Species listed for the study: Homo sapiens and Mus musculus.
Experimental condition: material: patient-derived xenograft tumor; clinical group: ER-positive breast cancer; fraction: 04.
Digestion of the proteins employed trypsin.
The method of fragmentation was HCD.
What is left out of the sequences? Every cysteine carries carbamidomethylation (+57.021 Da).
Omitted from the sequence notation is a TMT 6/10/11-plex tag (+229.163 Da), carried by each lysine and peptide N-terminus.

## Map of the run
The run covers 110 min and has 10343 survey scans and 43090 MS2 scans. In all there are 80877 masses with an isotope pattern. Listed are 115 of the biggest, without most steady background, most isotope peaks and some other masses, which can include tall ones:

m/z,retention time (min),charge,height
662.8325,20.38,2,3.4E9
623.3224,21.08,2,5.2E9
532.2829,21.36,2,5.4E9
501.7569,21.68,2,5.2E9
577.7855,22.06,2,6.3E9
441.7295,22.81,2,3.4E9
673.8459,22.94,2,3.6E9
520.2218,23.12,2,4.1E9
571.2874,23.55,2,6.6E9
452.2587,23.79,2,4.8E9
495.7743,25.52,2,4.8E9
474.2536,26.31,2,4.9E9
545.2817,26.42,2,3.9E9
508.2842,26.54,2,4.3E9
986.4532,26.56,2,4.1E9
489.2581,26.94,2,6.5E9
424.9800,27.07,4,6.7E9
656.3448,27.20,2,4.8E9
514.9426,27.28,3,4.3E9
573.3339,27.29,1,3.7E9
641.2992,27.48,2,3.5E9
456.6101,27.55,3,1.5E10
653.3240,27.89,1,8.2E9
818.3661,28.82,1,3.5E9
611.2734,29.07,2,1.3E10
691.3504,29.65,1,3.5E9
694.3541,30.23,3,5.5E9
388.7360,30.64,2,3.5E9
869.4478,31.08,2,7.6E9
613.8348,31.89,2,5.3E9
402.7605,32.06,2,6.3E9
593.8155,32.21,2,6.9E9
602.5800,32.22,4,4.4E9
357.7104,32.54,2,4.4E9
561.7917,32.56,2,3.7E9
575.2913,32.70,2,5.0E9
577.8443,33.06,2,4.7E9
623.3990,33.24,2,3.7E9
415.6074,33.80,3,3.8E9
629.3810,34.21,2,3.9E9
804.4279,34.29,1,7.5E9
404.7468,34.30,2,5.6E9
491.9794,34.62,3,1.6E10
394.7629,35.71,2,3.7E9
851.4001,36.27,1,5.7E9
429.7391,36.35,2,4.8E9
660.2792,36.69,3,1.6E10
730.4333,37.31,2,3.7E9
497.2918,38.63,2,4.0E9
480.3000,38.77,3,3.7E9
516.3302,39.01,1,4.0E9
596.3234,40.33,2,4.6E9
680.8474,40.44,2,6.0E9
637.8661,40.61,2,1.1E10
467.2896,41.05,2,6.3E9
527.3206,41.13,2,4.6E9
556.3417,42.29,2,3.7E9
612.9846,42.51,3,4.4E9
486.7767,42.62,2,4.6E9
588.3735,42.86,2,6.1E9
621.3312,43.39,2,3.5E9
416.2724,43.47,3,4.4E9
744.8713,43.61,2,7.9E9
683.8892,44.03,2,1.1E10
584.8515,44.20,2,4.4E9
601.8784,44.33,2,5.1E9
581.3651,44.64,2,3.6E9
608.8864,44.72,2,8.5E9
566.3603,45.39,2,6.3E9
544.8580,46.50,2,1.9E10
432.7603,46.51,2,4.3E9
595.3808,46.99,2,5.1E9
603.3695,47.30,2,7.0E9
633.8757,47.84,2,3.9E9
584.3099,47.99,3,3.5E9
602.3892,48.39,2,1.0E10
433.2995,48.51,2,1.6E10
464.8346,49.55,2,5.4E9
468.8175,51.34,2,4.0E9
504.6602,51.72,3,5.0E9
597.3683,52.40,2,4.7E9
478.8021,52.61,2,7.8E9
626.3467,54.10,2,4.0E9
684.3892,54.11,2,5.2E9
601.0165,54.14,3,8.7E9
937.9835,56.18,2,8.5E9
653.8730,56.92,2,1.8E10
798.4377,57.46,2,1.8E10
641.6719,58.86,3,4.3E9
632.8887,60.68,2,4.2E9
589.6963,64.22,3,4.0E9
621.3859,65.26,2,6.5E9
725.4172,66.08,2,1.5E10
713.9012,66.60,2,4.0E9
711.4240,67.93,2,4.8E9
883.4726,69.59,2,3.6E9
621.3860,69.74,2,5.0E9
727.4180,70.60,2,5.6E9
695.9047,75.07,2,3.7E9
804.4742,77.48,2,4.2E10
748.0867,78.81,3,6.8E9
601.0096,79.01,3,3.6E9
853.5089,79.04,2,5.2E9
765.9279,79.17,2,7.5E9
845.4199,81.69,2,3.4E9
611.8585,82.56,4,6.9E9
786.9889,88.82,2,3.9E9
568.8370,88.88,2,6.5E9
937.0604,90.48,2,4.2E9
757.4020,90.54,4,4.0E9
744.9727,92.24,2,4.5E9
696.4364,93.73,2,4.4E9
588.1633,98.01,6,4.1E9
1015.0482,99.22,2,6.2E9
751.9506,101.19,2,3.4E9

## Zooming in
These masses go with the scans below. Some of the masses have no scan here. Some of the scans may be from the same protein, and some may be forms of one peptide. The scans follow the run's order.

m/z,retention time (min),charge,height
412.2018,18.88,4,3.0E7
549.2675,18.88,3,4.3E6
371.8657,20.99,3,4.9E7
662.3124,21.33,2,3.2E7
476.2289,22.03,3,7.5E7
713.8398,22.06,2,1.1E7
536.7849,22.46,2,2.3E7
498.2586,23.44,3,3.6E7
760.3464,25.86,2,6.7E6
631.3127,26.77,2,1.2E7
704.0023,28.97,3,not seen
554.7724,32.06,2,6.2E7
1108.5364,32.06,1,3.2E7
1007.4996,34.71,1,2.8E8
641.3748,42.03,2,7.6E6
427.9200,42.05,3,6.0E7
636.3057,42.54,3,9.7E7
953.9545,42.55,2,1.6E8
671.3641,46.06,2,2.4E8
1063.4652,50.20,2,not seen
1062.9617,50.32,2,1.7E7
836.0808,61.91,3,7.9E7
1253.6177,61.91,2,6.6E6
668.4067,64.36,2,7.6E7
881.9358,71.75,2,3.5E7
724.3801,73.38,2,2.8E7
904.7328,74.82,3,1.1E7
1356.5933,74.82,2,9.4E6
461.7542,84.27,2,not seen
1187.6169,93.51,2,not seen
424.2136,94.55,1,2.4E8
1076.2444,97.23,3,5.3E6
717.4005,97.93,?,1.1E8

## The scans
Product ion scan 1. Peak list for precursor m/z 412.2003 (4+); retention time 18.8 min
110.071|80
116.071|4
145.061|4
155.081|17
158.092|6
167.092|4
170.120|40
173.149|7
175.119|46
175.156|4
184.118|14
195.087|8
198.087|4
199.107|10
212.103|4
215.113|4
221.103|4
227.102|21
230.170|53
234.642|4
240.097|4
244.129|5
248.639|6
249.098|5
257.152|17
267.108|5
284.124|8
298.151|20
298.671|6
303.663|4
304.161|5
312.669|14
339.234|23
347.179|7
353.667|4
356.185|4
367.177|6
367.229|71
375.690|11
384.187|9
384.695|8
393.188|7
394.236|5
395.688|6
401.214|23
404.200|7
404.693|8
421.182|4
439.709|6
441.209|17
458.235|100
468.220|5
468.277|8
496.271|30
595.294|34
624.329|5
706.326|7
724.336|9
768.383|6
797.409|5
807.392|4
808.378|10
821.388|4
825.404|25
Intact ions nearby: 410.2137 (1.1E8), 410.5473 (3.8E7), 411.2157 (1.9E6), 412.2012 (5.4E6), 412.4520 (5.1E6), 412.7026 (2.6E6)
What each peak is: 110.071 -> H immonium | 145.061 -> SG internal | 155.081 -> GP internal | 158.092 -> y1-NH3 | 167.092 -> HG-CO internal | 175.119 -> y1 | 184.118 -> b1^2+ | 195.087 -> HG internal | 199.107 -> PE-CO internal | 212.103 -> GGP internal | 227.102 -> PE internal | 230.170 -> cleaved tag | 248.639 -> b2^2+ | 249.098 -> EH-H2O internal | 267.108 -> EH internal | 284.124 -> GPE internal | 298.151 -> y5^2+ | 303.663 -> b3-H2O^2+ | 304.161 -> y2 | 312.669 -> b3^2+ | 339.234 -> a1 | 347.179 -> b4-H2O^2+ | 353.667 -> y6-H2O^2+ | 356.185 -> b4^2+ | 367.229 -> b1 | 375.690 -> b5-H2O^2+ | 384.187 -> y3-NH3 | 384.695 -> b5^2+ | 401.214 -> y3 | 404.200 -> b6-H2O^2+ | 404.693 -> b6-NH3^2+ | 421.182 -> GPEH internal | 439.709 -> y8^2+ | 441.209 -> y4-NH3 | 458.235 -> y4 | 468.220 -> y9^2+ | 468.277 -> a2 | 496.271 -> b2 | 595.294 -> y5 | 624.329 -> b3 | 706.326 -> y6-H2O | 724.336 -> y6 | 768.383 -> b5 | 797.409 -> a6 | 807.392 -> b6-H2O | 808.378 -> b6-NH3 | 821.388 -> y7 | 825.404 -> b6
Sequence: HEQSGGPEHGPER (prob. 99%)
Protein: pre-mRNA 3' end processing protein WDR33 (WDR33, Q9C0J8, Homo sapiens)

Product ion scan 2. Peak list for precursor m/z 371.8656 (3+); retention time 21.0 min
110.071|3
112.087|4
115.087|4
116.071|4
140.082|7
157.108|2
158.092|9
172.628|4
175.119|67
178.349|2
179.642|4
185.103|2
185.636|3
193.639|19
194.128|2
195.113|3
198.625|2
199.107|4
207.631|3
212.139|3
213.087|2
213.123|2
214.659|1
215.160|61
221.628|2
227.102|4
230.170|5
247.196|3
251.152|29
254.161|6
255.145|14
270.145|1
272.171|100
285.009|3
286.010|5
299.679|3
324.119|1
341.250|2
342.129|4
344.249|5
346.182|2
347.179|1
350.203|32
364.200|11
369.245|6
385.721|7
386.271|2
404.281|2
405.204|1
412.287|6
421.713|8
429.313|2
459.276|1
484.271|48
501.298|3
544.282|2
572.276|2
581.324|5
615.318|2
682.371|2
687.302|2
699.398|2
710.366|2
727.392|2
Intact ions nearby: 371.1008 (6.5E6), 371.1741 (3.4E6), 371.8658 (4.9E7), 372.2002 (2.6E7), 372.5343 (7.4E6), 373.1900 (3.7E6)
What each peak is: 112.087 -> R-NH3 immonium | 157.108 -> y1-H2O | 158.092 -> y1-NH3 | 175.119 -> y1 | 193.639 -> b1^2+ | 199.107 -> PE-CO internal | 213.087 -> DP internal | 227.102 -> PE internal | 230.170 -> cleaved tag | 251.152 -> b2^2+ | 254.161 -> y2-H2O | 255.145 -> y2-NH3 | 272.171 -> y2 | 299.679 -> b3^2+ | 324.119 -> DPE-H2O internal | 342.129 -> DPE internal | 364.200 -> b4^2+ | 386.271 -> b1 | 421.713 -> b5^2+ | 484.271 -> b2-NH3 | 501.298 -> b2 | 581.324 -> b3-NH3 | 699.398 -> a4 | 710.366 -> b4-NH3 | 727.392 -> b4
Sequence: RDPEDPR (prob. 98%)
Protein: pre-mRNA 3' end processing protein WDR33 (WDR33, Q9C0J8, Homo sapiens)

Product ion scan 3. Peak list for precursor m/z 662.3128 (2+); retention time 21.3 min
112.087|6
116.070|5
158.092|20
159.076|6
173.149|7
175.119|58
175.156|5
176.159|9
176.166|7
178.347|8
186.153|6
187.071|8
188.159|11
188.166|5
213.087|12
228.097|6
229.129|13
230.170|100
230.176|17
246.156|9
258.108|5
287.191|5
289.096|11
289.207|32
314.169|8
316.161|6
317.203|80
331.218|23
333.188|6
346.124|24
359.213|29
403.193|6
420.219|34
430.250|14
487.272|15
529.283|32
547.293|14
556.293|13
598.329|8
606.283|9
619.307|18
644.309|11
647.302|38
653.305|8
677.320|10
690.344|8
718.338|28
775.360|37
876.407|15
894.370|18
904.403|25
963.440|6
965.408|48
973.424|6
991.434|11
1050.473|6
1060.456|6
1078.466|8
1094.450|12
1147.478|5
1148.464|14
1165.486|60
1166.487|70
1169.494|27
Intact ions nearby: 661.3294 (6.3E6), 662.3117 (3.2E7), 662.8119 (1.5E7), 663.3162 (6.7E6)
What each peak is: 112.087 -> R-NH3 immonium | 158.092 -> y1-NH3 | 159.076 -> SA internal | 175.119 -> y1 | 187.071 -> GE internal | 229.129 -> y2-NH3 | 230.170 -> cleaved tag | 246.156 -> y2 | 258.108 -> AGE internal | 289.096 -> AGC internal | 316.161 -> y3-NH3 | 331.218 -> a1 | 333.188 -> y3 | 359.213 -> b1 | 403.193 -> y4-NH3 | 420.219 -> y4 | 430.250 -> b2 | 487.272 -> b3 | 606.283 -> y6 | 619.307 -> a4 | 647.302 -> b4 | 653.305 -> precursor-H2O^2+ | 677.320 -> y7 | 690.344 -> a5 | 718.338 -> b5 | 775.360 -> b6 | 876.407 -> a7 | 894.370 -> y9 | 904.403 -> b7 | 963.440 -> a8 | 965.408 -> y10 | 973.424 -> b8-H2O | 991.434 -> b8 | 1050.473 -> a9 | 1060.456 -> b9-H2O | 1078.466 -> b9
Sequence: EAGCAGESSAR (prob. 99%)
Protein: Protein WWC3 (WWC3, Q9ULE0, Homo sapiens)

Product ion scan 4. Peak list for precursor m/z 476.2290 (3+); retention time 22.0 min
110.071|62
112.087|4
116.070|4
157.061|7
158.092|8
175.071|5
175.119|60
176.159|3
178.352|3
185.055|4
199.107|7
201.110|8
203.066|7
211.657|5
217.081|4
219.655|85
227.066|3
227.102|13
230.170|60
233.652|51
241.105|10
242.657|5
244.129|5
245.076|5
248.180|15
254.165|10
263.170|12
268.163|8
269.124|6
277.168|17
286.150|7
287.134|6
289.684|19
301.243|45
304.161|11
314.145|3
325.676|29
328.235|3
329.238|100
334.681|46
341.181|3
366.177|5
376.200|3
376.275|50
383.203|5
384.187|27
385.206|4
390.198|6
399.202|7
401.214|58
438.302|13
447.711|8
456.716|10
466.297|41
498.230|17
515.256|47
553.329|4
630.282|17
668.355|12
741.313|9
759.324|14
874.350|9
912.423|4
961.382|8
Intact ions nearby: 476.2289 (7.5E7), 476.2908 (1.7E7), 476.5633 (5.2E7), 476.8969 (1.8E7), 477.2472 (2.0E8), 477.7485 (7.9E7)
What each peak is: 110.071 -> H immonium | 112.087 -> R-NH3 immonium | 158.092 -> y1-NH3 | 175.071 -> SD-CO internal | 175.119 -> y1 | 185.055 -> SD-H2O internal | 199.107 -> PE-CO internal | 201.110 -> y3^2+ | 203.066 -> SD internal | 217.081 -> DE-CO internal | 227.066 -> DE-H2O internal | 227.102 -> PE internal | 230.170 -> cleaved tag | 233.652 -> b2^2+ | 245.076 -> DE internal | 268.163 -> b3-H2O^2+ | 277.168 -> b3^2+ | 286.150 -> y2-H2O | 287.134 -> y2-NH3 | 301.243 -> a1 | 304.161 -> y2 | 325.676 -> b4-H2O^2+ | 329.238 -> b1 | 334.681 -> b4^2+ | 383.203 -> y3-H2O | 384.187 -> y3-NH3 | 390.198 -> b5-H2O^2+ | 399.202 -> b5^2+ | 401.214 -> y3 | 438.302 -> a2 | 447.711 -> b6-H2O^2+ | 456.716 -> b6^2+ | 466.297 -> b2 | 498.230 -> y4-NH3 | 515.256 -> y4 | 553.329 -> b3 | 630.282 -> y5 | 668.355 -> b4 | 741.313 -> y6-H2O | 759.324 -> y6 | 874.350 -> y7 | 912.423 -> b6 | 961.382 -> y8
Sequence: VHSDEDNPER (prob. 99%)
Protein: LYR motif-containing protein 9 (LYRM9, A8MSI8, Homo sapiens)

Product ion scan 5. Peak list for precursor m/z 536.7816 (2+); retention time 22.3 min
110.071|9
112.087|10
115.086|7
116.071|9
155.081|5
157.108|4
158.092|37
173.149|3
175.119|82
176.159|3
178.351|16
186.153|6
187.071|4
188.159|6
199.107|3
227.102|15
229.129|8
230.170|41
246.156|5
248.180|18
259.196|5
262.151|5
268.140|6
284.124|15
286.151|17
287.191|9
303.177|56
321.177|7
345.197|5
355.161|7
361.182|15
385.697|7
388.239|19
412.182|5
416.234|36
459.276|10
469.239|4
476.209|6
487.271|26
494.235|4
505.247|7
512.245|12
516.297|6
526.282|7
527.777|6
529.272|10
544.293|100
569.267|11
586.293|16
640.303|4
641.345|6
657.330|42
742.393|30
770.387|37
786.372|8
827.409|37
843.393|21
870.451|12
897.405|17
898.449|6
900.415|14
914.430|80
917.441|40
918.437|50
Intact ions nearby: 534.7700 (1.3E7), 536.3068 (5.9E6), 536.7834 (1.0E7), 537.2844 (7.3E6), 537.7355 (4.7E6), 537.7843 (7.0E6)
What each peak is: 112.087 -> R-NH3 immonium | 155.081 -> GP internal | 157.108 -> y1-H2O | 158.092 -> y1-NH3 | 175.119 -> y1 | 187.071 -> EG internal | 199.107 -> PE-CO internal | 227.102 -> PE internal | 230.170 -> cleaved tag | 259.196 -> a1 | 284.124 -> EGP internal | 286.151 -> y2-NH3 | 287.191 -> b1 | 303.177 -> y2 | 355.161 -> PEQ internal | 412.182 -> GPEQ internal | 459.276 -> a3 | 487.271 -> b3 | 512.245 -> y4-NH3 | 516.297 -> a4 | 526.282 -> b4-H2O | 527.777 -> precursor-H2O^2+ | 529.272 -> y4 | 544.293 -> b4 | 569.267 -> y5-NH3 | 586.293 -> y5 | 641.345 -> b5 | 742.393 -> a6 | 770.387 -> b6 | 786.372 -> y7 | 870.451 -> a7 | 898.449 -> b7
Sequence: GAEGPEQR (prob. 60%) / GEAGPEQR (prob. 35%)
The order of two neighbouring residues is in doubt.
Protein: Uncharacterized protein (Rb1cc1, Q8BT47, Mus musculus), if the peptide is right

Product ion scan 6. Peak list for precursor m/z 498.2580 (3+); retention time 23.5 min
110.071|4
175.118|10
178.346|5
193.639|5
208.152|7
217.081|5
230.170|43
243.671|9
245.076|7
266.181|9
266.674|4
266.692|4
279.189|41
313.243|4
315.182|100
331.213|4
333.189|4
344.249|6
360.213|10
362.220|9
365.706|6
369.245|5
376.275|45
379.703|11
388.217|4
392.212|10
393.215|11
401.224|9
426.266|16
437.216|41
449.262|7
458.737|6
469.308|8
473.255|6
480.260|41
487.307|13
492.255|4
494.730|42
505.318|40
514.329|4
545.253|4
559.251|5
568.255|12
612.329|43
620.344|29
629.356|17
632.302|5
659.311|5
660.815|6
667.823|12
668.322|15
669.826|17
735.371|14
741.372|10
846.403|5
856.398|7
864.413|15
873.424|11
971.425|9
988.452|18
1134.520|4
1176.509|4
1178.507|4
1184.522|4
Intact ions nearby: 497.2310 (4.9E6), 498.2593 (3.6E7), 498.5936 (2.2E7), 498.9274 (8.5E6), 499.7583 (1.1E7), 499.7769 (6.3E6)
What each peak is: 193.639 -> b1^2+ | 217.081 -> DE-CO internal | 230.170 -> cleaved tag | 245.076 -> DE internal | 315.182 -> b4^2+ | 376.275 -> y1 | 379.703 -> b5^2+ | 426.266 -> b2-NH3 | 437.216 -> b6^2+ | 487.307 -> y2-H2O | 492.255 -> precursor-H2O^3+ | 494.730 -> b7^2+ | 505.318 -> y2 | 514.329 -> b3 | 545.253 -> y8-H2O^2+ | 559.251 -> b8^2+ | 612.329 -> b4-NH3 | 620.344 -> y3 | 629.356 -> b4 | 735.371 -> y4 | 741.372 -> b5-NH3 | 846.403 -> y5-H2O | 856.398 -> b6-NH3 | 864.413 -> y5 | 873.424 -> b6 | 971.425 -> b7-NH3 | 988.452 -> b7
Sequence: RGADEDDEK (prob. 99%)
Protein: Spliceosome associated factor 3, U4/U6 recycling protein (SART3, Q15020, Homo sapiens)

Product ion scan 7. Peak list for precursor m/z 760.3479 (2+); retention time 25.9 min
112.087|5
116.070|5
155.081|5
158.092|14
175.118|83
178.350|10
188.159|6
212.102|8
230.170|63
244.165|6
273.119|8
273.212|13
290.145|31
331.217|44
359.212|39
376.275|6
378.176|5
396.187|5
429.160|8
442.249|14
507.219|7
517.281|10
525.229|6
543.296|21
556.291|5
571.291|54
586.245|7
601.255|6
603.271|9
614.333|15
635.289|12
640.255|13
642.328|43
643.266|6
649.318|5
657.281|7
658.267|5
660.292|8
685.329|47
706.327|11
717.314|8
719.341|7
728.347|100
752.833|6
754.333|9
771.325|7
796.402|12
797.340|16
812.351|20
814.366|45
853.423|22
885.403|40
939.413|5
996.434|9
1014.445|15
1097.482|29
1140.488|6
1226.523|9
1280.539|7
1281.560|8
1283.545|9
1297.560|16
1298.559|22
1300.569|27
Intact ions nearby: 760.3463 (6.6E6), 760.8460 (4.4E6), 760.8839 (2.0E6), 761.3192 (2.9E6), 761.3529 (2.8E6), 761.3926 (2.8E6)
What each peak is: 112.087 -> R-NH3 immonium | 158.092 -> y1-NH3 | 175.118 -> y1 | 212.102 -> PGG internal | 230.170 -> cleaved tag | 273.119 -> y2-NH3 | 290.145 -> y2 | 331.217 -> a1 | 359.212 -> b1 | 396.187 -> PGGPS internal | 429.160 -> PSED internal | 442.249 -> b2-CH4SO | 525.229 -> PGGPSE internal | 571.291 -> b3-CH4SO | 586.245 -> y5-NH3 | 603.271 -> y5 | 635.289 -> b3 | 642.328 -> b4-CH4SO | 643.266 -> y6-NH3 | 660.292 -> y6 | 706.327 -> b4 | 717.314 -> y7 | 728.347 -> precursor-CH4SO^2+ | 796.402 -> b6-CH4SO | 797.340 -> y8-NH3 | 814.366 -> y8 | 853.423 -> b7-CH4SO | 885.403 -> y9 | 996.434 -> y10-H2O | 1014.445 -> y10 | 1097.482 -> y11-CH4SO
Sequence: EM(ox)EAPGGPSEDR (prob. 99%)
Protein: pre-mRNA 3' end processing protein WDR33 (WDR33, Q9C0J8, Homo sapiens)

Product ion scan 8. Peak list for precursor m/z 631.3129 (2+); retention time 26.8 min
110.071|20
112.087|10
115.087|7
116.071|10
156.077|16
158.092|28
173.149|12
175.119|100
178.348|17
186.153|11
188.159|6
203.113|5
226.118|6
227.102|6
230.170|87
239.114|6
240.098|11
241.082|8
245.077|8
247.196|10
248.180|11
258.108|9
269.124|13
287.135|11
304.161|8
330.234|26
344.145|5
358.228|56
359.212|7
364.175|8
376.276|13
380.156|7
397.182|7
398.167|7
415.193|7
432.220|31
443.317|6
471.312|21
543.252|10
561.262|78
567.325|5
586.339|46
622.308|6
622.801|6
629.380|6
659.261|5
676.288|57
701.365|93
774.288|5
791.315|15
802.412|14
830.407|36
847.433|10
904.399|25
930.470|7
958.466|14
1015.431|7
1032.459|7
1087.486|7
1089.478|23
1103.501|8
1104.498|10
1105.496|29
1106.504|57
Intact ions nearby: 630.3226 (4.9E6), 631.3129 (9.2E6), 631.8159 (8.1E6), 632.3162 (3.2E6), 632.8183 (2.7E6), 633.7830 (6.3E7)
What each peak is: 112.087 -> R-NH3 immonium | 158.092 -> y1-NH3 | 175.119 -> y1 | 230.170 -> cleaved tag | 240.098 -> EQ-H2O internal | 245.077 -> DE internal | 258.108 -> EQ internal | 287.135 -> y2-NH3 | 304.161 -> y2 | 330.234 -> a1 | 344.145 -> LDD internal | 358.228 -> b1 | 415.193 -> y3-NH3 | 432.220 -> y3 | 443.317 -> a2 | 471.312 -> b2 | 543.252 -> y4-H2O | 561.262 -> y4 | 586.339 -> b3 | 622.308 -> precursor-H2O^2+ | 622.801 -> precursor-NH3^2+ | 659.261 -> y5-NH3 | 676.288 -> y5 | 701.365 -> b4 | 774.288 -> y6-NH3 | 791.315 -> y6 | 802.412 -> a5 | 830.407 -> b5 | 904.399 -> y7 | 930.470 -> a6 | 958.466 -> b6
Sequence: QLDDEQER (prob. 99%)
Protein: Calcium-dependent secretion activator 2 (CADPS2, Q86UW7, Homo sapiens)

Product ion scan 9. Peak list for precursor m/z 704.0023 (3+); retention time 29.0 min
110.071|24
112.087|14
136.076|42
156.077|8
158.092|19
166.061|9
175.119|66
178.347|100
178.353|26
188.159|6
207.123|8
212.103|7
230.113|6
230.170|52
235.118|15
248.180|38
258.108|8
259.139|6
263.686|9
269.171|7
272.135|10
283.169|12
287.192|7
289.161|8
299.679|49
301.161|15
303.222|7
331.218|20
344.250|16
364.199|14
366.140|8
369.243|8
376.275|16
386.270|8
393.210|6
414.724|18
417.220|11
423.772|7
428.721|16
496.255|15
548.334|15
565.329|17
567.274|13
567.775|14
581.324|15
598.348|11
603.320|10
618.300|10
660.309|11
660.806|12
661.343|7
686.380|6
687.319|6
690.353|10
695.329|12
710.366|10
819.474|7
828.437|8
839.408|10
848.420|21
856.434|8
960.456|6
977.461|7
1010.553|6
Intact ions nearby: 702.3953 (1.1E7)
What each peak is: 112.087 -> R-NH3 immonium | 136.076 -> Y immonium | 158.092 -> y1-NH3 | 175.119 -> y1 | 230.170 -> cleaved tag | 272.135 -> y2-NH3 | 289.161 -> y2 | 299.679 -> b3^2+ | 364.199 -> b4^2+ | 386.270 -> b1 | 417.220 -> y3 | 428.721 -> b5^2+ | 567.274 -> b7^2+ | 567.775 -> b7^2+ 13C | 581.324 -> b3-NH3 | 598.348 -> b3 | 603.320 -> y5 | 660.309 -> b9^2+ | 660.806 -> b9^2+ 13C | 690.353 -> y6 | 710.366 -> b4-NH3 | 828.437 -> a5 | 839.408 -> b5-NH3 | 848.420 -> y8 | 856.434 -> b5 | 977.461 -> y9
Sequence: RPDEEYNEGTSSVQNR (prob. 99%)
Protein: Zinc finger protein 654 (ZNF654, Q8IZM8, Homo sapiens)

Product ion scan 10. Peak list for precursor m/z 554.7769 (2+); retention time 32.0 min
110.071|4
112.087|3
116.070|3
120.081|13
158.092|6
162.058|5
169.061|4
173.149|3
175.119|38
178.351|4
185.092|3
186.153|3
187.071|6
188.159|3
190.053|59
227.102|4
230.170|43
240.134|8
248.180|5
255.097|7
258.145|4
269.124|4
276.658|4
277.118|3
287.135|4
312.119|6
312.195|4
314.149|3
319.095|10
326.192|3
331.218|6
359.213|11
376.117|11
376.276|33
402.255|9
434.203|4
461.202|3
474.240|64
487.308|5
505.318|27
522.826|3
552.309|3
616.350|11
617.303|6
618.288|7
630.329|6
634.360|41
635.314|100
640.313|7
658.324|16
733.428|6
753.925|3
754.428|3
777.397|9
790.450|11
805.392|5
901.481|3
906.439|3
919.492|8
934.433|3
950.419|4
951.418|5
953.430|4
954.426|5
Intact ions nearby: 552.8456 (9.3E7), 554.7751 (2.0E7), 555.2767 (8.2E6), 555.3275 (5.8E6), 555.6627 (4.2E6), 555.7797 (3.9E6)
What each peak is: 112.087 -> R-NH3 immonium | 120.081 -> F immonium | 158.092 -> y1-NH3 | 175.119 -> y1 | 185.092 -> PS internal | 230.170 -> cleaved tag | 277.118 -> FE internal | 287.135 -> y2-NH3 | 331.218 -> a1 | 359.213 -> b1 | 434.203 -> y3-NH3 | 461.202 -> PSFE internal | 474.240 -> b2 | 617.303 -> y5-H2O | 618.288 -> y5-NH3 | 630.329 -> a4 | 635.314 -> y5 | 640.313 -> b4-H2O | 658.324 -> b4 | 777.397 -> a5 | 805.392 -> b5 | 906.439 -> a6 | 934.433 -> b6
Sequence: EDPSFER (prob. 98%)
Protein: SAFB-like transcription modulator (SLTM, Q9NWH9, Homo sapiens)

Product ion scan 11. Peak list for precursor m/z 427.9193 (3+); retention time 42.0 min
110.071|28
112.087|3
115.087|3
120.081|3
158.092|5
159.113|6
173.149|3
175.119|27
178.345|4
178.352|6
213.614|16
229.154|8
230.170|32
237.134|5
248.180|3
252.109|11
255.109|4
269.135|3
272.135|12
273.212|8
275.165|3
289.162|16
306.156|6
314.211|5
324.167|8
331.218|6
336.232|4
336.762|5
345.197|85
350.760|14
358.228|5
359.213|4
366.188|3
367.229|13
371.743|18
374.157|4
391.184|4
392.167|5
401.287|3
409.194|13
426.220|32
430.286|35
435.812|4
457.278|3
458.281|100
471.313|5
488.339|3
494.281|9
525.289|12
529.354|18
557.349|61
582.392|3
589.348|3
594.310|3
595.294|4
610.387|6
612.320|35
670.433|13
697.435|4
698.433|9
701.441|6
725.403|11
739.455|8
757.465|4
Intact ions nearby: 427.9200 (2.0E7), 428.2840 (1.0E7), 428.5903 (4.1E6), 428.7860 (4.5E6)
What each peak is: 110.071 -> H immonium | 112.087 -> R-NH3 immonium | 158.092 -> y1-NH3 | 175.119 -> y1 | 213.614 -> y3^2+ | 230.170 -> cleaved tag | 237.134 -> VH internal | 252.109 -> HN internal | 272.135 -> y2-NH3 | 289.162 -> y2 | 306.156 -> SVH-H2O internal | 324.167 -> SVH internal | 345.197 -> b1 | 409.194 -> y3-NH3 | 426.220 -> y3 | 430.286 -> a2 | 458.281 -> b2 | 525.289 -> y4 | 529.354 -> a3 | 557.349 -> b3 | 594.310 -> y5-H2O | 595.294 -> y5-NH3 | 612.320 -> y5 | 670.433 -> b4 | 725.403 -> y6 | 739.455 -> b5-H2O | 757.465 -> b5
Sequence: DLVLSVHNR (prob. 99%)
Protein: Spliceosome associated factor 3, U4/U6 recycling protein (SART3, Q15020, Homo sapiens)

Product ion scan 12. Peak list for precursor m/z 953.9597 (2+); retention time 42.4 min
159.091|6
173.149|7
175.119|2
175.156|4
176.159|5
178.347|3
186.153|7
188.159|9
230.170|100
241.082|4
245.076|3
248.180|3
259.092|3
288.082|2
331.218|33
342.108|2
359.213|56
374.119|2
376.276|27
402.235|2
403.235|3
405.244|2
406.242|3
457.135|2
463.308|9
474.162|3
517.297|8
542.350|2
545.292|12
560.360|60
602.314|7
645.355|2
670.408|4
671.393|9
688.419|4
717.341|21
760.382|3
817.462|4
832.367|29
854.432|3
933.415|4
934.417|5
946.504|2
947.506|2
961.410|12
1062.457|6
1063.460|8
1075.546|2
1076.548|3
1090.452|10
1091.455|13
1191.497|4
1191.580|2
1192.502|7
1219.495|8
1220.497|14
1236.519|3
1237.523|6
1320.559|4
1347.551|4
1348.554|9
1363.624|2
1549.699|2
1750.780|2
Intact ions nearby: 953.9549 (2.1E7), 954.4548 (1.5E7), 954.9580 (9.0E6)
What each peak is: 159.091 -> W immonium | 230.170 -> cleaved tag | 241.082 -> EE-H2O internal | 245.076 -> DE internal | 259.092 -> EE internal | 288.082 -> GDD internal | 331.218 -> a1 | 359.213 -> b1 | 374.119 -> DEE internal | 376.276 -> y1 | 463.308 -> y2 | 474.162 -> WGDD internal | 517.297 -> a2 | 542.350 -> y3-H2O | 545.292 -> b2 | 560.360 -> y3 | 602.314 -> b3 | 670.408 -> y4-H2O | 671.393 -> y4-NH3 | 688.419 -> y4 | 717.341 -> b4 | 817.462 -> y5 | 832.367 -> b5 | 933.415 -> a6 | 934.417 -> a6 13C | 946.504 -> y6 | 947.506 -> y6 13C | 961.410 -> b6 | 1062.457 -> a7 | 1063.460 -> a7 13C | 1075.546 -> y7 | 1076.548 -> y7 13C | 1090.452 -> b7 | 1091.455 -> b7 13C | 1191.497 -> a8 | 1219.495 -> b8 | 1347.551 -> b9
Sequence: EWGDDEEEQPSK (prob. 99%)
Protein: Spliceosome associated factor 3, U4/U6 recycling protein (SART3, Q15020, Homo sapiens)

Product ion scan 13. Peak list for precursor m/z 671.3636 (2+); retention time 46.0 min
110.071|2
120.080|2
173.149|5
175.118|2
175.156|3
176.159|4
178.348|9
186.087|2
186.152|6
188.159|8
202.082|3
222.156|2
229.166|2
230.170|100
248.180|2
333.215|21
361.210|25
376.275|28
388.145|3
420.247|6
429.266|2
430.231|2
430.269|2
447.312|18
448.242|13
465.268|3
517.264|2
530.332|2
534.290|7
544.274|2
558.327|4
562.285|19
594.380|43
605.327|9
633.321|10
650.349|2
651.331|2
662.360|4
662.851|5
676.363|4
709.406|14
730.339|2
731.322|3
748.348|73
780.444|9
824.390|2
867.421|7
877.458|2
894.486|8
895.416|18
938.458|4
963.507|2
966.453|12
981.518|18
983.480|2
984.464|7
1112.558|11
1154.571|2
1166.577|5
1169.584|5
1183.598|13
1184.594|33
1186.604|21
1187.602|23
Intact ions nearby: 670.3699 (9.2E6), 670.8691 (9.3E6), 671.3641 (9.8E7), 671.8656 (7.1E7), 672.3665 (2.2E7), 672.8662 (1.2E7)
What each peak is: 120.080 -> F immonium | 186.087 -> NA internal | 202.082 -> SN internal | 230.170 -> cleaved tag | 333.215 -> a1 | 361.210 -> b1 | 376.275 -> y1 | 388.145 -> SNAD internal | 420.247 -> a2 | 430.231 -> b2-H2O | 447.312 -> y2 | 448.242 -> b2 | 534.290 -> a3 | 544.274 -> b3-H2O | 562.285 -> b3 | 594.380 -> y3 | 605.327 -> a4 | 633.321 -> b4 | 662.360 -> precursor-H2O^2+ | 662.851 -> precursor-NH3^2+ | 709.406 -> y4 | 730.339 -> b5-H2O | 731.322 -> b5-NH3 | 748.348 -> b5 | 780.444 -> y5 | 867.421 -> a6 | 877.458 -> y6-NH3 | 894.486 -> y6 | 895.416 -> b6 | 938.458 -> a7 | 963.507 -> y7-H2O | 966.453 -> b7 | 981.518 -> y7
Sequence: MSNADFAK (prob. 99%)
Protein: Spliceosome associated factor 3, U4/U6 recycling protein (SART3, Q15020, Homo sapiens)

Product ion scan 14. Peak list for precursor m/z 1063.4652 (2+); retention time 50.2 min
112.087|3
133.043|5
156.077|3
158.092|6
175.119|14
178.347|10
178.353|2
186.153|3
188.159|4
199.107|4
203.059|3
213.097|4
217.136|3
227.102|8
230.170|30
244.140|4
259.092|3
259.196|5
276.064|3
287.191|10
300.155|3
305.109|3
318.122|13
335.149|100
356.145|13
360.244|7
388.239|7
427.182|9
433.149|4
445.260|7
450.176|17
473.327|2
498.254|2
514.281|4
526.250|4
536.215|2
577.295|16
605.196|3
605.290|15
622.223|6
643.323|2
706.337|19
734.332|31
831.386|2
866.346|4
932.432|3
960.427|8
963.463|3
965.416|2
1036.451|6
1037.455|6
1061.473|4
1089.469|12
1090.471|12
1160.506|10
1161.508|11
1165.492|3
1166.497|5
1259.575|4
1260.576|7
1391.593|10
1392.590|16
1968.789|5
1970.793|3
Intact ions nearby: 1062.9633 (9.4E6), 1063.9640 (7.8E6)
What each peak is: 112.087 -> R-NH3 immonium | 133.043 -> C(cam) immonium | 158.092 -> y1-NH3 | 175.119 -> y1 | 199.107 -> EP-CO internal | 227.102 -> EP internal | 230.170 -> cleaved tag | 259.092 -> EE internal | 259.196 -> a1 | 276.064 -> DC internal | 287.191 -> b1 | 300.155 -> EAV internal | 318.122 -> y2-NH3 | 335.149 -> y2 | 356.145 -> EPE internal | 360.244 -> a2 | 388.239 -> b2 | 427.182 -> PEEA internal | 433.149 -> y3-NH3 | 445.260 -> b3 | 450.176 -> y3 | 526.250 -> PEEAV internal | 577.295 -> a4 | 605.196 -> y5-NH3 | 605.290 -> b4 | 622.223 -> y5 | 706.337 -> a5 | 734.332 -> b5 | 831.386 -> b6 | 866.346 -> y7 | 932.432 -> a7 | 960.427 -> b7 | 965.416 -> y8 | 1036.451 -> y9 | 1037.455 -> y9 13C | 1061.473 -> a8 | 1089.469 -> b8 | 1090.471 -> b8 13C | 1160.506 -> b9 | 1161.508 -> b9 13C | 1165.492 -> y10 | 1166.497 -> y10 13C | 1259.575 -> b10 | 1260.576 -> b10 13C | 1391.593 -> y12 | 1392.590 -> y12 13C
Sequence: GTGCEPEEAVMIGDDCR at M+1 (prob. 99%)
Protein: Haloacid dehalogenase-like hydrolase domain-containing protein 2 (HDHD2, Q9H0R4, Homo sapiens)

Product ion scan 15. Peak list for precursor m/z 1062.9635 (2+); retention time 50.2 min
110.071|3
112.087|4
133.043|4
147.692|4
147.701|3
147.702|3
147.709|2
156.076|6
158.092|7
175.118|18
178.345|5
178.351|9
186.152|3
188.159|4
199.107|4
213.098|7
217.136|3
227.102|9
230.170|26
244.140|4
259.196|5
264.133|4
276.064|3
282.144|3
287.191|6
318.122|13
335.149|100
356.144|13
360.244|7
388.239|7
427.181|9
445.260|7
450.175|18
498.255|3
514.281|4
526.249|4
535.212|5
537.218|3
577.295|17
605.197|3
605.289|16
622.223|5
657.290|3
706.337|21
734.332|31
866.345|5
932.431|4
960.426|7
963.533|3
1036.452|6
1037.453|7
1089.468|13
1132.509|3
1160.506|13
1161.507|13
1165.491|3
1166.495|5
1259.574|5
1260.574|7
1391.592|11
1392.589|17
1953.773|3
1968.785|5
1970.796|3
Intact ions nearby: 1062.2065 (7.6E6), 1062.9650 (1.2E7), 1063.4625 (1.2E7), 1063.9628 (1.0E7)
What each peak is: 112.087 -> R-NH3 immonium | 133.043 -> C(cam) immonium | 158.092 -> y1-NH3 | 175.118 -> y1 | 199.107 -> EP-CO internal | 227.102 -> EP internal | 230.170 -> cleaved tag | 259.196 -> a1 | 276.064 -> DC internal | 287.191 -> b1 | 318.122 -> y2-NH3 | 335.149 -> y2 | 356.144 -> EPE internal | 360.244 -> a2 | 388.239 -> b2 | 427.181 -> PEEA internal | 445.260 -> b3 | 450.175 -> y3 | 526.249 -> PEEAV internal | 577.295 -> a4 | 605.197 -> y5-NH3 | 605.289 -> b4 | 622.223 -> y5 | 657.290 -> PEEAVM internal | 706.337 -> a5 | 734.332 -> b5 | 866.345 -> y7 | 932.431 -> a7 | 960.426 -> b7 | 1036.452 -> y9 | 1037.453 -> y9 13C | 1089.468 -> b8 | 1132.509 -> a9 | 1160.506 -> b9 | 1161.507 -> b9 13C | 1165.491 -> y10 | 1166.495 -> y10 13C | 1259.574 -> b10 | 1391.592 -> y12 | 1392.589 -> y12 13C
Sequence: GTGCEPEEAVMIGDDCR (prob. 99%)
Protein: Haloacid dehalogenase-like hydrolase domain-containing protein 2 (HDHD2, Q9H0R4, Homo sapiens)

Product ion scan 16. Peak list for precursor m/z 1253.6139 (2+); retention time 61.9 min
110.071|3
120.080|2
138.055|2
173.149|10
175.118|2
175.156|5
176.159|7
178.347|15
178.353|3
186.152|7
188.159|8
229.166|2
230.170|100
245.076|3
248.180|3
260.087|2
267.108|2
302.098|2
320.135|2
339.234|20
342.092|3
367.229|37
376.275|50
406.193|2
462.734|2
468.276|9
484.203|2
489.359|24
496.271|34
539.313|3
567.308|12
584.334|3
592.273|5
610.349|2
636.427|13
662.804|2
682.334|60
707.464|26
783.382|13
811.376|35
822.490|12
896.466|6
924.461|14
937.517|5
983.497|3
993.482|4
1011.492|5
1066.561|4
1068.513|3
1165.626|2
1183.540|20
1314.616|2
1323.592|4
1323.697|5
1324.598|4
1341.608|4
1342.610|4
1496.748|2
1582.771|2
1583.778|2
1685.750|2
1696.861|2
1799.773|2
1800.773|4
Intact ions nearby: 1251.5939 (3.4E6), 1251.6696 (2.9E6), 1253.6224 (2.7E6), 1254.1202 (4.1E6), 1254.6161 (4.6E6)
What each peak is: 110.071 -> H immonium | 120.080 -> F immonium | 230.170 -> cleaved tag | 245.076 -> DE internal | 260.087 -> SGD internal | 302.098 -> DDA internal | 339.234 -> a1 | 367.229 -> b1 | 376.275 -> y1 | 468.276 -> a2 | 489.359 -> y2 | 496.271 -> b2 | 539.313 -> a3 | 567.308 -> b3 | 592.273 -> b9^2+ | 636.427 -> y3 | 682.334 -> b4 | 707.464 -> y4 | 783.382 -> y13-NH3^2+ | 811.376 -> b5 | 822.490 -> y5 | 896.466 -> a6 | 924.461 -> b6 | 937.517 -> y6 | 983.497 -> a7 | 993.482 -> b7-H2O | 1011.492 -> b7 | 1066.561 -> y7 | 1068.513 -> b8 | 1165.626 -> y8 | 1183.540 -> b9 | 1323.592 -> b11-H2O | 1323.697 -> y10 | 1324.598 -> b11-H2O 13C | 1341.608 -> b11 | 1342.610 -> b11 13C | 1582.771 -> y13 | 1583.778 -> y13 13C | 1799.773 -> b15 | 1800.773 -> b15 13C
Sequence: HEADELSGDASVEDDAFIK (prob. 99%)
Protein: SAFB-like transcription modulator (SLTM, Q9NWH9, Homo sapiens)

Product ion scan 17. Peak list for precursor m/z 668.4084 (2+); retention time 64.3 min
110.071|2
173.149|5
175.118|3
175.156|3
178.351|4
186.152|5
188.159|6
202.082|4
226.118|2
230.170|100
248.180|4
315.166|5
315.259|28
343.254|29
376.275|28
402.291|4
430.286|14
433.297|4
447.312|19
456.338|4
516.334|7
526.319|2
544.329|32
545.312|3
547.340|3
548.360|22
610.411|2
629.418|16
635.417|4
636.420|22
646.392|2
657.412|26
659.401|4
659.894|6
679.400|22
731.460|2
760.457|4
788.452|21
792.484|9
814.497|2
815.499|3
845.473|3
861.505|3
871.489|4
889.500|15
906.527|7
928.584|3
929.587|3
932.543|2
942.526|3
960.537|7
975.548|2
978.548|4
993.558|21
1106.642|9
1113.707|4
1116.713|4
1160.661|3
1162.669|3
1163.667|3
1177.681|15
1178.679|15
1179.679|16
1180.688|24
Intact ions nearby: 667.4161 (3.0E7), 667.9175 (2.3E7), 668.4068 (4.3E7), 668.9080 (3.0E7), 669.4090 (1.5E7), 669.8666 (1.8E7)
What each peak is: 202.082 -> SN internal | 230.170 -> cleaved tag | 315.166 -> SNL internal | 315.259 -> a1 | 343.254 -> b1 | 376.275 -> y1 | 402.291 -> a2 | 430.286 -> b2 | 447.312 -> y2 | 516.334 -> a3 | 526.319 -> b3-H2O | 544.329 -> b3 | 548.360 -> y3 | 629.418 -> a4 | 657.412 -> b4 | 659.401 -> precursor-H2O^2+ | 659.894 -> precursor-NH3^2+ | 679.400 -> y4 | 760.457 -> a5 | 788.452 -> b5 | 792.484 -> y5 | 861.505 -> a6 | 871.489 -> b6-H2O | 889.500 -> b6 | 906.527 -> y6 | 932.543 -> a7 | 942.526 -> b7-H2O | 960.537 -> b7 | 975.548 -> y7-H2O | 993.558 -> y7
Sequence: LSNLMTAK (prob. 99%)
Protein: Sphingosine-1-phosphate lyase 1 (SGPL1, O95470, Homo sapiens)

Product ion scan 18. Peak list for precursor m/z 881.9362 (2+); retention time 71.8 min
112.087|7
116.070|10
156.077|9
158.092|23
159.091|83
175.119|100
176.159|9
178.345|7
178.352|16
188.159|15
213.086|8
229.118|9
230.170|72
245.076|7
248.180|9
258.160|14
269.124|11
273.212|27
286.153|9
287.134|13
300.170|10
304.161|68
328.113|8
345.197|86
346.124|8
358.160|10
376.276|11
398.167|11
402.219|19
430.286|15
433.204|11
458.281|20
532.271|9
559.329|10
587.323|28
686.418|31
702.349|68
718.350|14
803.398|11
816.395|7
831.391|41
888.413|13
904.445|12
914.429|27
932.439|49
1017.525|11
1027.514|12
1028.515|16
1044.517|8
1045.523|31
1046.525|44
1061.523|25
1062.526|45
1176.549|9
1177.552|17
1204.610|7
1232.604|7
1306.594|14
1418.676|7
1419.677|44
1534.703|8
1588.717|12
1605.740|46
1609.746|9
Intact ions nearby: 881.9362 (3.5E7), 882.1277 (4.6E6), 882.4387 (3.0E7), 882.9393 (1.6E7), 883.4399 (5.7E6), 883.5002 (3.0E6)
What each peak is: 112.087 -> R-NH3 immonium | 158.092 -> y1-NH3 | 159.091 -> W immonium | 175.119 -> y1 | 229.118 -> VE internal | 230.170 -> cleaved tag | 245.076 -> ED internal | 286.153 -> y2-H2O | 287.134 -> y2-NH3 | 300.170 -> LW internal | 304.161 -> y2 | 328.113 -> DET-H2O internal | 345.197 -> b1 | 346.124 -> DET internal | 358.160 -> LED internal | 430.286 -> a2 | 433.204 -> y3 | 458.281 -> b2 | 532.271 -> y4 | 559.329 -> a3 | 587.323 -> b3 | 702.349 -> b4 | 718.350 -> y5 | 803.398 -> a5 | 831.391 -> b5 | 904.445 -> a6 | 914.429 -> b6-H2O | 932.439 -> b6 | 1017.525 -> a7 | 1027.514 -> b7-H2O | 1045.523 -> b7 | 1061.523 -> y8 | 1176.549 -> y9 | 1418.676 -> y11
Sequence: DLEDETLWVEER (prob. 99%)
Protein: Spectrin beta chain, erythrocytic (Sptb, P15508, Mus musculus)

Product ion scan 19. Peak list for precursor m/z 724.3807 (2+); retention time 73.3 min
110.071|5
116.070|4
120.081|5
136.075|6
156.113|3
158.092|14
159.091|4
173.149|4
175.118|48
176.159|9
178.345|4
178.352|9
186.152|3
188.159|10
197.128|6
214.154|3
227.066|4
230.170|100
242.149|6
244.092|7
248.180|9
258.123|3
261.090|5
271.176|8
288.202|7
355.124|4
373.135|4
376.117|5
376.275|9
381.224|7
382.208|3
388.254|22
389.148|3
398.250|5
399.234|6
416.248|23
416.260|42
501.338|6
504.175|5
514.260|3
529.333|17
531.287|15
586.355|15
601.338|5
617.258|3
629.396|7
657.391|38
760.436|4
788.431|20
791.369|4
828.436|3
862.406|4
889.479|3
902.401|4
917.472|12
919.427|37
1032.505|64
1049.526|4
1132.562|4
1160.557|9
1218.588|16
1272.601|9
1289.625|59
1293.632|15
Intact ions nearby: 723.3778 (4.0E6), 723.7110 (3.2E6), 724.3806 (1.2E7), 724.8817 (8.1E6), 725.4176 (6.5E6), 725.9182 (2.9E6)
What each peak is: 158.092 -> y1-NH3 | 159.091 -> W immonium | 175.118 -> y1 | 214.154 -> QL-CO internal | 230.170 -> cleaved tag | 242.149 -> QL internal | 244.092 -> DQ internal | 261.090 -> ME internal | 271.176 -> y2-NH3 | 288.202 -> y2 | 355.124 -> EDQ-H2O internal | 373.135 -> EDQ internal | 376.117 -> MED internal | 388.254 -> a1 | 389.148 -> GAME internal | 398.250 -> y3-H2O | 399.234 -> y3-NH3 | 416.248 -> b1 | 416.260 -> y3 | 501.338 -> a2 | 504.175 -> MEDQ internal | 514.260 -> y4-NH3 | 529.333 -> b2 | 531.287 -> y4 | 586.355 -> b3 | 629.396 -> a4 | 657.391 -> b4 | 760.436 -> a5 | 788.431 -> b5 | 791.369 -> y6 | 862.406 -> y7 | 889.479 -> a6 | 902.401 -> y8-NH3 | 917.472 -> b6 | 919.427 -> y8 | 1032.505 -> b7 | 1132.562 -> a8 | 1160.557 -> b8
Sequence: WIGAMEDQLR (prob. 99%)
Protein: Spectrin beta chain, erythrocytic (Sptb, P15508, Mus musculus)

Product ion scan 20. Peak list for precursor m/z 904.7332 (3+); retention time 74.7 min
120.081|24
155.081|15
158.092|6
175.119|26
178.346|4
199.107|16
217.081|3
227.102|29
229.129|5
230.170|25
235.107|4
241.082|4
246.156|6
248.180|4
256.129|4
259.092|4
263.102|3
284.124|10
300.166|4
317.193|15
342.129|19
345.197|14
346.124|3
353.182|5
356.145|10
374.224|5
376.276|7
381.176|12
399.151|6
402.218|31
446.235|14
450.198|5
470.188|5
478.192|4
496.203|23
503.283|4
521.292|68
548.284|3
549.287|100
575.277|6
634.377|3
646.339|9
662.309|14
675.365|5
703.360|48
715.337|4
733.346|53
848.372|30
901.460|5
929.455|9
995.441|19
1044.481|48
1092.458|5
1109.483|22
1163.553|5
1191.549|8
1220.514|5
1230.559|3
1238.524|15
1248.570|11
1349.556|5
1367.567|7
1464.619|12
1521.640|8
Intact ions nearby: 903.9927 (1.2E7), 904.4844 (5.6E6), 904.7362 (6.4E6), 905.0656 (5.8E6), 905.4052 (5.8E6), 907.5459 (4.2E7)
What each peak is: 120.081 -> F immonium | 155.081 -> PG internal | 158.092 -> y1-NH3 | 175.119 -> y1 | 199.107 -> PE-CO internal | 217.081 -> SE internal | 227.102 -> PE internal | 229.129 -> y2-NH3 | 230.170 -> cleaved tag | 235.107 -> DF-CO internal | 241.082 -> EE-H2O internal | 246.156 -> y2 | 259.092 -> EE internal | 263.102 -> DF internal | 284.124 -> GPE internal | 300.166 -> y3-NH3 | 317.193 -> y3 | 342.129 -> PED internal | 345.197 -> b1 | 346.124 -> SEE internal | 356.145 -> PEE internal | 374.224 -> a2 | 381.176 -> PGPE internal | 399.151 -> GPED internal | 402.218 -> b2 | 446.235 -> y4 | 470.188 -> PEEN internal | 496.203 -> PGPED internal | 521.292 -> a3 | 549.287 -> b3 | 575.277 -> y5 | 646.339 -> b4 | 662.309 -> y6 | 675.365 -> a5 | 703.360 -> b5 | 715.337 -> y7-H2O | 733.346 -> y7 | 848.372 -> y8 | 901.460 -> a7 | 929.455 -> b7 | 995.441 -> y9 | 1044.481 -> b8 | 1092.458 -> y10-NH3 | 1109.483 -> y10 | 1163.553 -> a9 | 1191.549 -> b9 | 1220.514 -> y11-H2O | 1230.559 -> b10-H2O | 1238.524 -> y11 | 1248.570 -> b10 | 1349.556 -> y12-H2O | 1367.567 -> y12 | 1464.619 -> y13 | 1521.640 -> y14
Sequence: DGFPGPEDFGPEENFDASEEAAR (prob. 99%)
Protein: pre-mRNA 3' end processing protein WDR33 (WDR33, Q9C0J8, Homo sapiens)

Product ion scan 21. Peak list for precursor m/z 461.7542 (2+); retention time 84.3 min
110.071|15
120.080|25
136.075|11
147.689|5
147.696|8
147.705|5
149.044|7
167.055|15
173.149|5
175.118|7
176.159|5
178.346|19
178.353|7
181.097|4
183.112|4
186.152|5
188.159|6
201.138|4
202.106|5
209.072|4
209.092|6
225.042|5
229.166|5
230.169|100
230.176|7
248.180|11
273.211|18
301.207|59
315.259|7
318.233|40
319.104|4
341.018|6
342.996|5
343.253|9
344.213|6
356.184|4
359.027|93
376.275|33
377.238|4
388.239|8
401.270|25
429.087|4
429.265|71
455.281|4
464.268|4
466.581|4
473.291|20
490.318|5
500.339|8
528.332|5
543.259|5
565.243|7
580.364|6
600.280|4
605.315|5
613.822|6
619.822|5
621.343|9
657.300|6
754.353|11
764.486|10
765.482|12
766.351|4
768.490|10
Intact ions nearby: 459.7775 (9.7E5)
What each peak is: no assignments
Sequence: no peptide assigned

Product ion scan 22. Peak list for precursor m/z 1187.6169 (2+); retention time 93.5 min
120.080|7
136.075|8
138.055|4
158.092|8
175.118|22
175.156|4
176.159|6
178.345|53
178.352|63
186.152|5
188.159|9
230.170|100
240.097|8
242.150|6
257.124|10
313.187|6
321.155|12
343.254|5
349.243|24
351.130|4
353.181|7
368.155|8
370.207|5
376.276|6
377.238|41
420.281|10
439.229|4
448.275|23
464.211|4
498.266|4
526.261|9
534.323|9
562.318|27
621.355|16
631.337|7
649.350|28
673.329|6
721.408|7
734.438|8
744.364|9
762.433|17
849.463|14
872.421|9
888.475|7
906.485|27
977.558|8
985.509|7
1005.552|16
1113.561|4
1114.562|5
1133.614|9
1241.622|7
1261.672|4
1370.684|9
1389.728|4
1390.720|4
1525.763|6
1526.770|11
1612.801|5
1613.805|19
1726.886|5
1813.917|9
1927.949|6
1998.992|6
What each peak is: 120.080 -> F immonium | 136.075 -> Y immonium | 158.092 -> y1-NH3 | 175.118 -> y1 | 230.170 -> cleaved tag | 242.150 -> QL internal | 257.124 -> QQ internal | 313.187 -> LQA internal | 321.155 -> y2-NH3 | 349.243 -> a1 | 370.207 -> QQL internal | 377.238 -> b1 | 420.281 -> a2 | 439.229 -> y3 | 448.275 -> b2 | 498.266 -> QQQL internal | 526.261 -> y4 | 534.323 -> a3 | 562.318 -> b3 | 621.355 -> a4 | 631.337 -> b4-H2O | 649.350 -> b4 | 673.329 -> y5 | 734.438 -> a5 | 744.364 -> y6 | 762.433 -> b5 | 849.463 -> b6 | 872.421 -> y7 | 888.475 -> b7-H2O | 906.485 -> b7 | 977.558 -> a8 | 985.509 -> y8 | 1005.552 -> b8 | 1113.561 -> y9 | 1114.562 -> y9 13C | 1133.614 -> b9 | 1241.622 -> y10 | 1261.672 -> b10 | 1389.728 -> b11 | 1390.720 -> b11 13C | 1525.763 -> y13 | 1526.770 -> y13 13C | 1612.801 -> y14
Sequence: FANSLSGVQQQLQAFSTYR (prob. 99%)
Protein: Spectrin beta chain, erythrocytic (Sptb, P15508, Mus musculus)

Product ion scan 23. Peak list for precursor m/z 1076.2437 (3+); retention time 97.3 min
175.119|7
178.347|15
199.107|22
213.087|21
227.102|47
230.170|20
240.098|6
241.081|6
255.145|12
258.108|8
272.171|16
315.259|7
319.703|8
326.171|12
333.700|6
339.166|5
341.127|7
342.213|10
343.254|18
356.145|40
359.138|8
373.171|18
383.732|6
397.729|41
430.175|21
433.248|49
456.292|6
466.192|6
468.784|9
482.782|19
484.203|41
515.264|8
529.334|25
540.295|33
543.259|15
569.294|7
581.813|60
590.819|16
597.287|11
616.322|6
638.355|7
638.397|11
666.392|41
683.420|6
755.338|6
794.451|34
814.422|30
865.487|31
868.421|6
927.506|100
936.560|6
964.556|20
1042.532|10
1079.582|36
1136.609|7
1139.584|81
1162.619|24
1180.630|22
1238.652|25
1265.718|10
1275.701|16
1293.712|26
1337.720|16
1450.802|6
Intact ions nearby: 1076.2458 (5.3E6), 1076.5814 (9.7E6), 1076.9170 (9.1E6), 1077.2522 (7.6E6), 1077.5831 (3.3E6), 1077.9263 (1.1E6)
What each peak is: 175.119 -> y1 | 199.107 -> PT internal | 213.087 -> PD internal | 227.102 -> PE internal | 230.170 -> cleaved tag | 240.098 -> EQ-H2O internal | 255.145 -> y2-NH3 | 258.108 -> EQ internal | 272.171 -> y2 | 315.259 -> a1 | 326.171 -> PDL internal | 333.700 -> b3^2+ | 341.127 -> PTC-H2O internal | 343.254 -> b1 | 356.145 -> PEE internal | 359.138 -> PTC internal | 397.729 -> b4^2+ | 430.175 -> PTCA internal | 433.248 -> b5^2+ | 456.292 -> y4 | 482.782 -> b6^2+ | 484.203 -> PEEQ internal | 529.334 -> b2 | 540.295 -> b7^2+ | 543.259 -> PTCAL internal | 581.813 -> b8-H2O^2+ | 590.819 -> b8^2+ | 597.287 -> PEEQL internal | 616.322 -> y5 | 638.355 -> b9-H2O^2+ | 638.397 -> a3 | 666.392 -> b3 | 794.451 -> b4 | 814.422 -> y7 | 865.487 -> b5 | 927.506 -> y8 | 936.560 -> a6 | 964.556 -> b6 | 1042.532 -> y9 | 1079.582 -> b7 | 1139.584 -> y10 | 1162.619 -> b8-H2O | 1180.630 -> b8 | 1238.652 -> y11 | 1265.718 -> a9 | 1275.701 -> b9-H2O | 1293.712 -> b9 | 1337.720 -> y12 | 1450.802 -> y13
Sequence: LWHQAVDTLPEEQLVVPDLPTCALPR (prob. 99%)
Protein: 3'-5' exoribonuclease HELZ2 (HELZ2, Q9BYK8, Homo sapiens)

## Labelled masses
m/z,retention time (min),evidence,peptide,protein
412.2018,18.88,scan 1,HEQSGGPEHGPER,WDR33
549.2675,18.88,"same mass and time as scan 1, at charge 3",HEQSGGPEHGPER,WDR33
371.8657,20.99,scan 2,RDPEDPR,WDR33
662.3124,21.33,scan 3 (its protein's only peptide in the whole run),EAGCAGESSAR,WWC3 (rests on one peptide)
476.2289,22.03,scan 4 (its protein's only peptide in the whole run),VHSDEDNPER,LYRM9 (rests on one peptide)
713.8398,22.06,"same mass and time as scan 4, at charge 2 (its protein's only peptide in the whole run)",VHSDEDNPER,LYRM9 (rests on one peptide)
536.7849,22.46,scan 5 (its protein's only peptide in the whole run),GAEGPEQR (uncertain),"Rb1cc1, if the peptide is right (rests on one peptide)"
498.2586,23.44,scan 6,RGADEDDEK,SART3
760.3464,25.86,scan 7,EM(ox)EAPGGPSEDR,WDR33
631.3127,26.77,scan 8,QLDDEQER,CADPS2
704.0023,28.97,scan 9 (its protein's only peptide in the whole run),RPDEEYNEGTSSVQNR,ZNF654 (rests on one peptide)
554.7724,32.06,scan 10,EDPSFER,SLTM
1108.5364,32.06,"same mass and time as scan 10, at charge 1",EDPSFER,SLTM
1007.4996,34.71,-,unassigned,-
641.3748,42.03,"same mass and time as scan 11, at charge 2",DLVLSVHNR,SART3
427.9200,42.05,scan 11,DLVLSVHNR,SART3
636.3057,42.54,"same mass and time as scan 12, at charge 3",EWGDDEEEQPSK,SART3
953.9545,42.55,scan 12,EWGDDEEEQPSK,SART3
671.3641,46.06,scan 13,MSNADFAK,SART3
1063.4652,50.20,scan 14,GTGCEPEEAVMIGDDCR at M+1,HDHD2
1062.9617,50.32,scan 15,GTGCEPEEAVMIGDDCR,HDHD2
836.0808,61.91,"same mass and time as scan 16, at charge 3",HEADELSGDASVEDDAFIK,SLTM
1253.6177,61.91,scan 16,HEADELSGDASVEDDAFIK,SLTM
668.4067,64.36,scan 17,LSNLMTAK,SGPL1
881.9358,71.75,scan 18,DLEDETLWVEER,Sptb
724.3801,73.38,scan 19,WIGAMEDQLR,Sptb
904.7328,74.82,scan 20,DGFPGPEDFGPEENFDASEEAAR,WDR33
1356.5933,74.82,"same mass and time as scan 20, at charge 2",DGFPGPEDFGPEENFDASEEAAR,WDR33
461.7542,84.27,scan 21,unassigned,-
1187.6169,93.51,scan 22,FANSLSGVQQQLQAFSTYR,Sptb
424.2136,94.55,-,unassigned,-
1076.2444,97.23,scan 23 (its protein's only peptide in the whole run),LWHQAVDTLPEEQLVVPDLPTCALPR,HELZ2 (rests on one peptide)
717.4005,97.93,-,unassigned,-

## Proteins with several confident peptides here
- Scans 1, 2, 7 and 20: 4 peptides of pre-mRNA 3' end processing protein WDR33 (WDR33, Q9C0J8, Homo sapiens). These scans cover residues 975-987, 1089-1095, 1122-1144 and 1246-1257 of its 1336 residues.
- Scans 6, 11, 12 and 13: 4 peptides of Spliceosome associated factor 3, U4/U6 recycling protein (SART3, Q15020, Homo sapiens). These scans cover residues 362-370, 623-643 and 951-958 of its 963 residues.
- Scans 10 and 16: 2 peptides of SAFB-like transcription modulator (SLTM, Q9NWH9, Homo sapiens). These scans cover residues 87-105 and 812-818 of its 1034 residues.
- Scans 18, 19 and 22: 3 peptides of Spectrin beta chain, erythrocytic (Sptb, P15508, Mus musculus). These scans cover residues 330-348, 1386-1395 and 1478-1489 of its 2128 residues.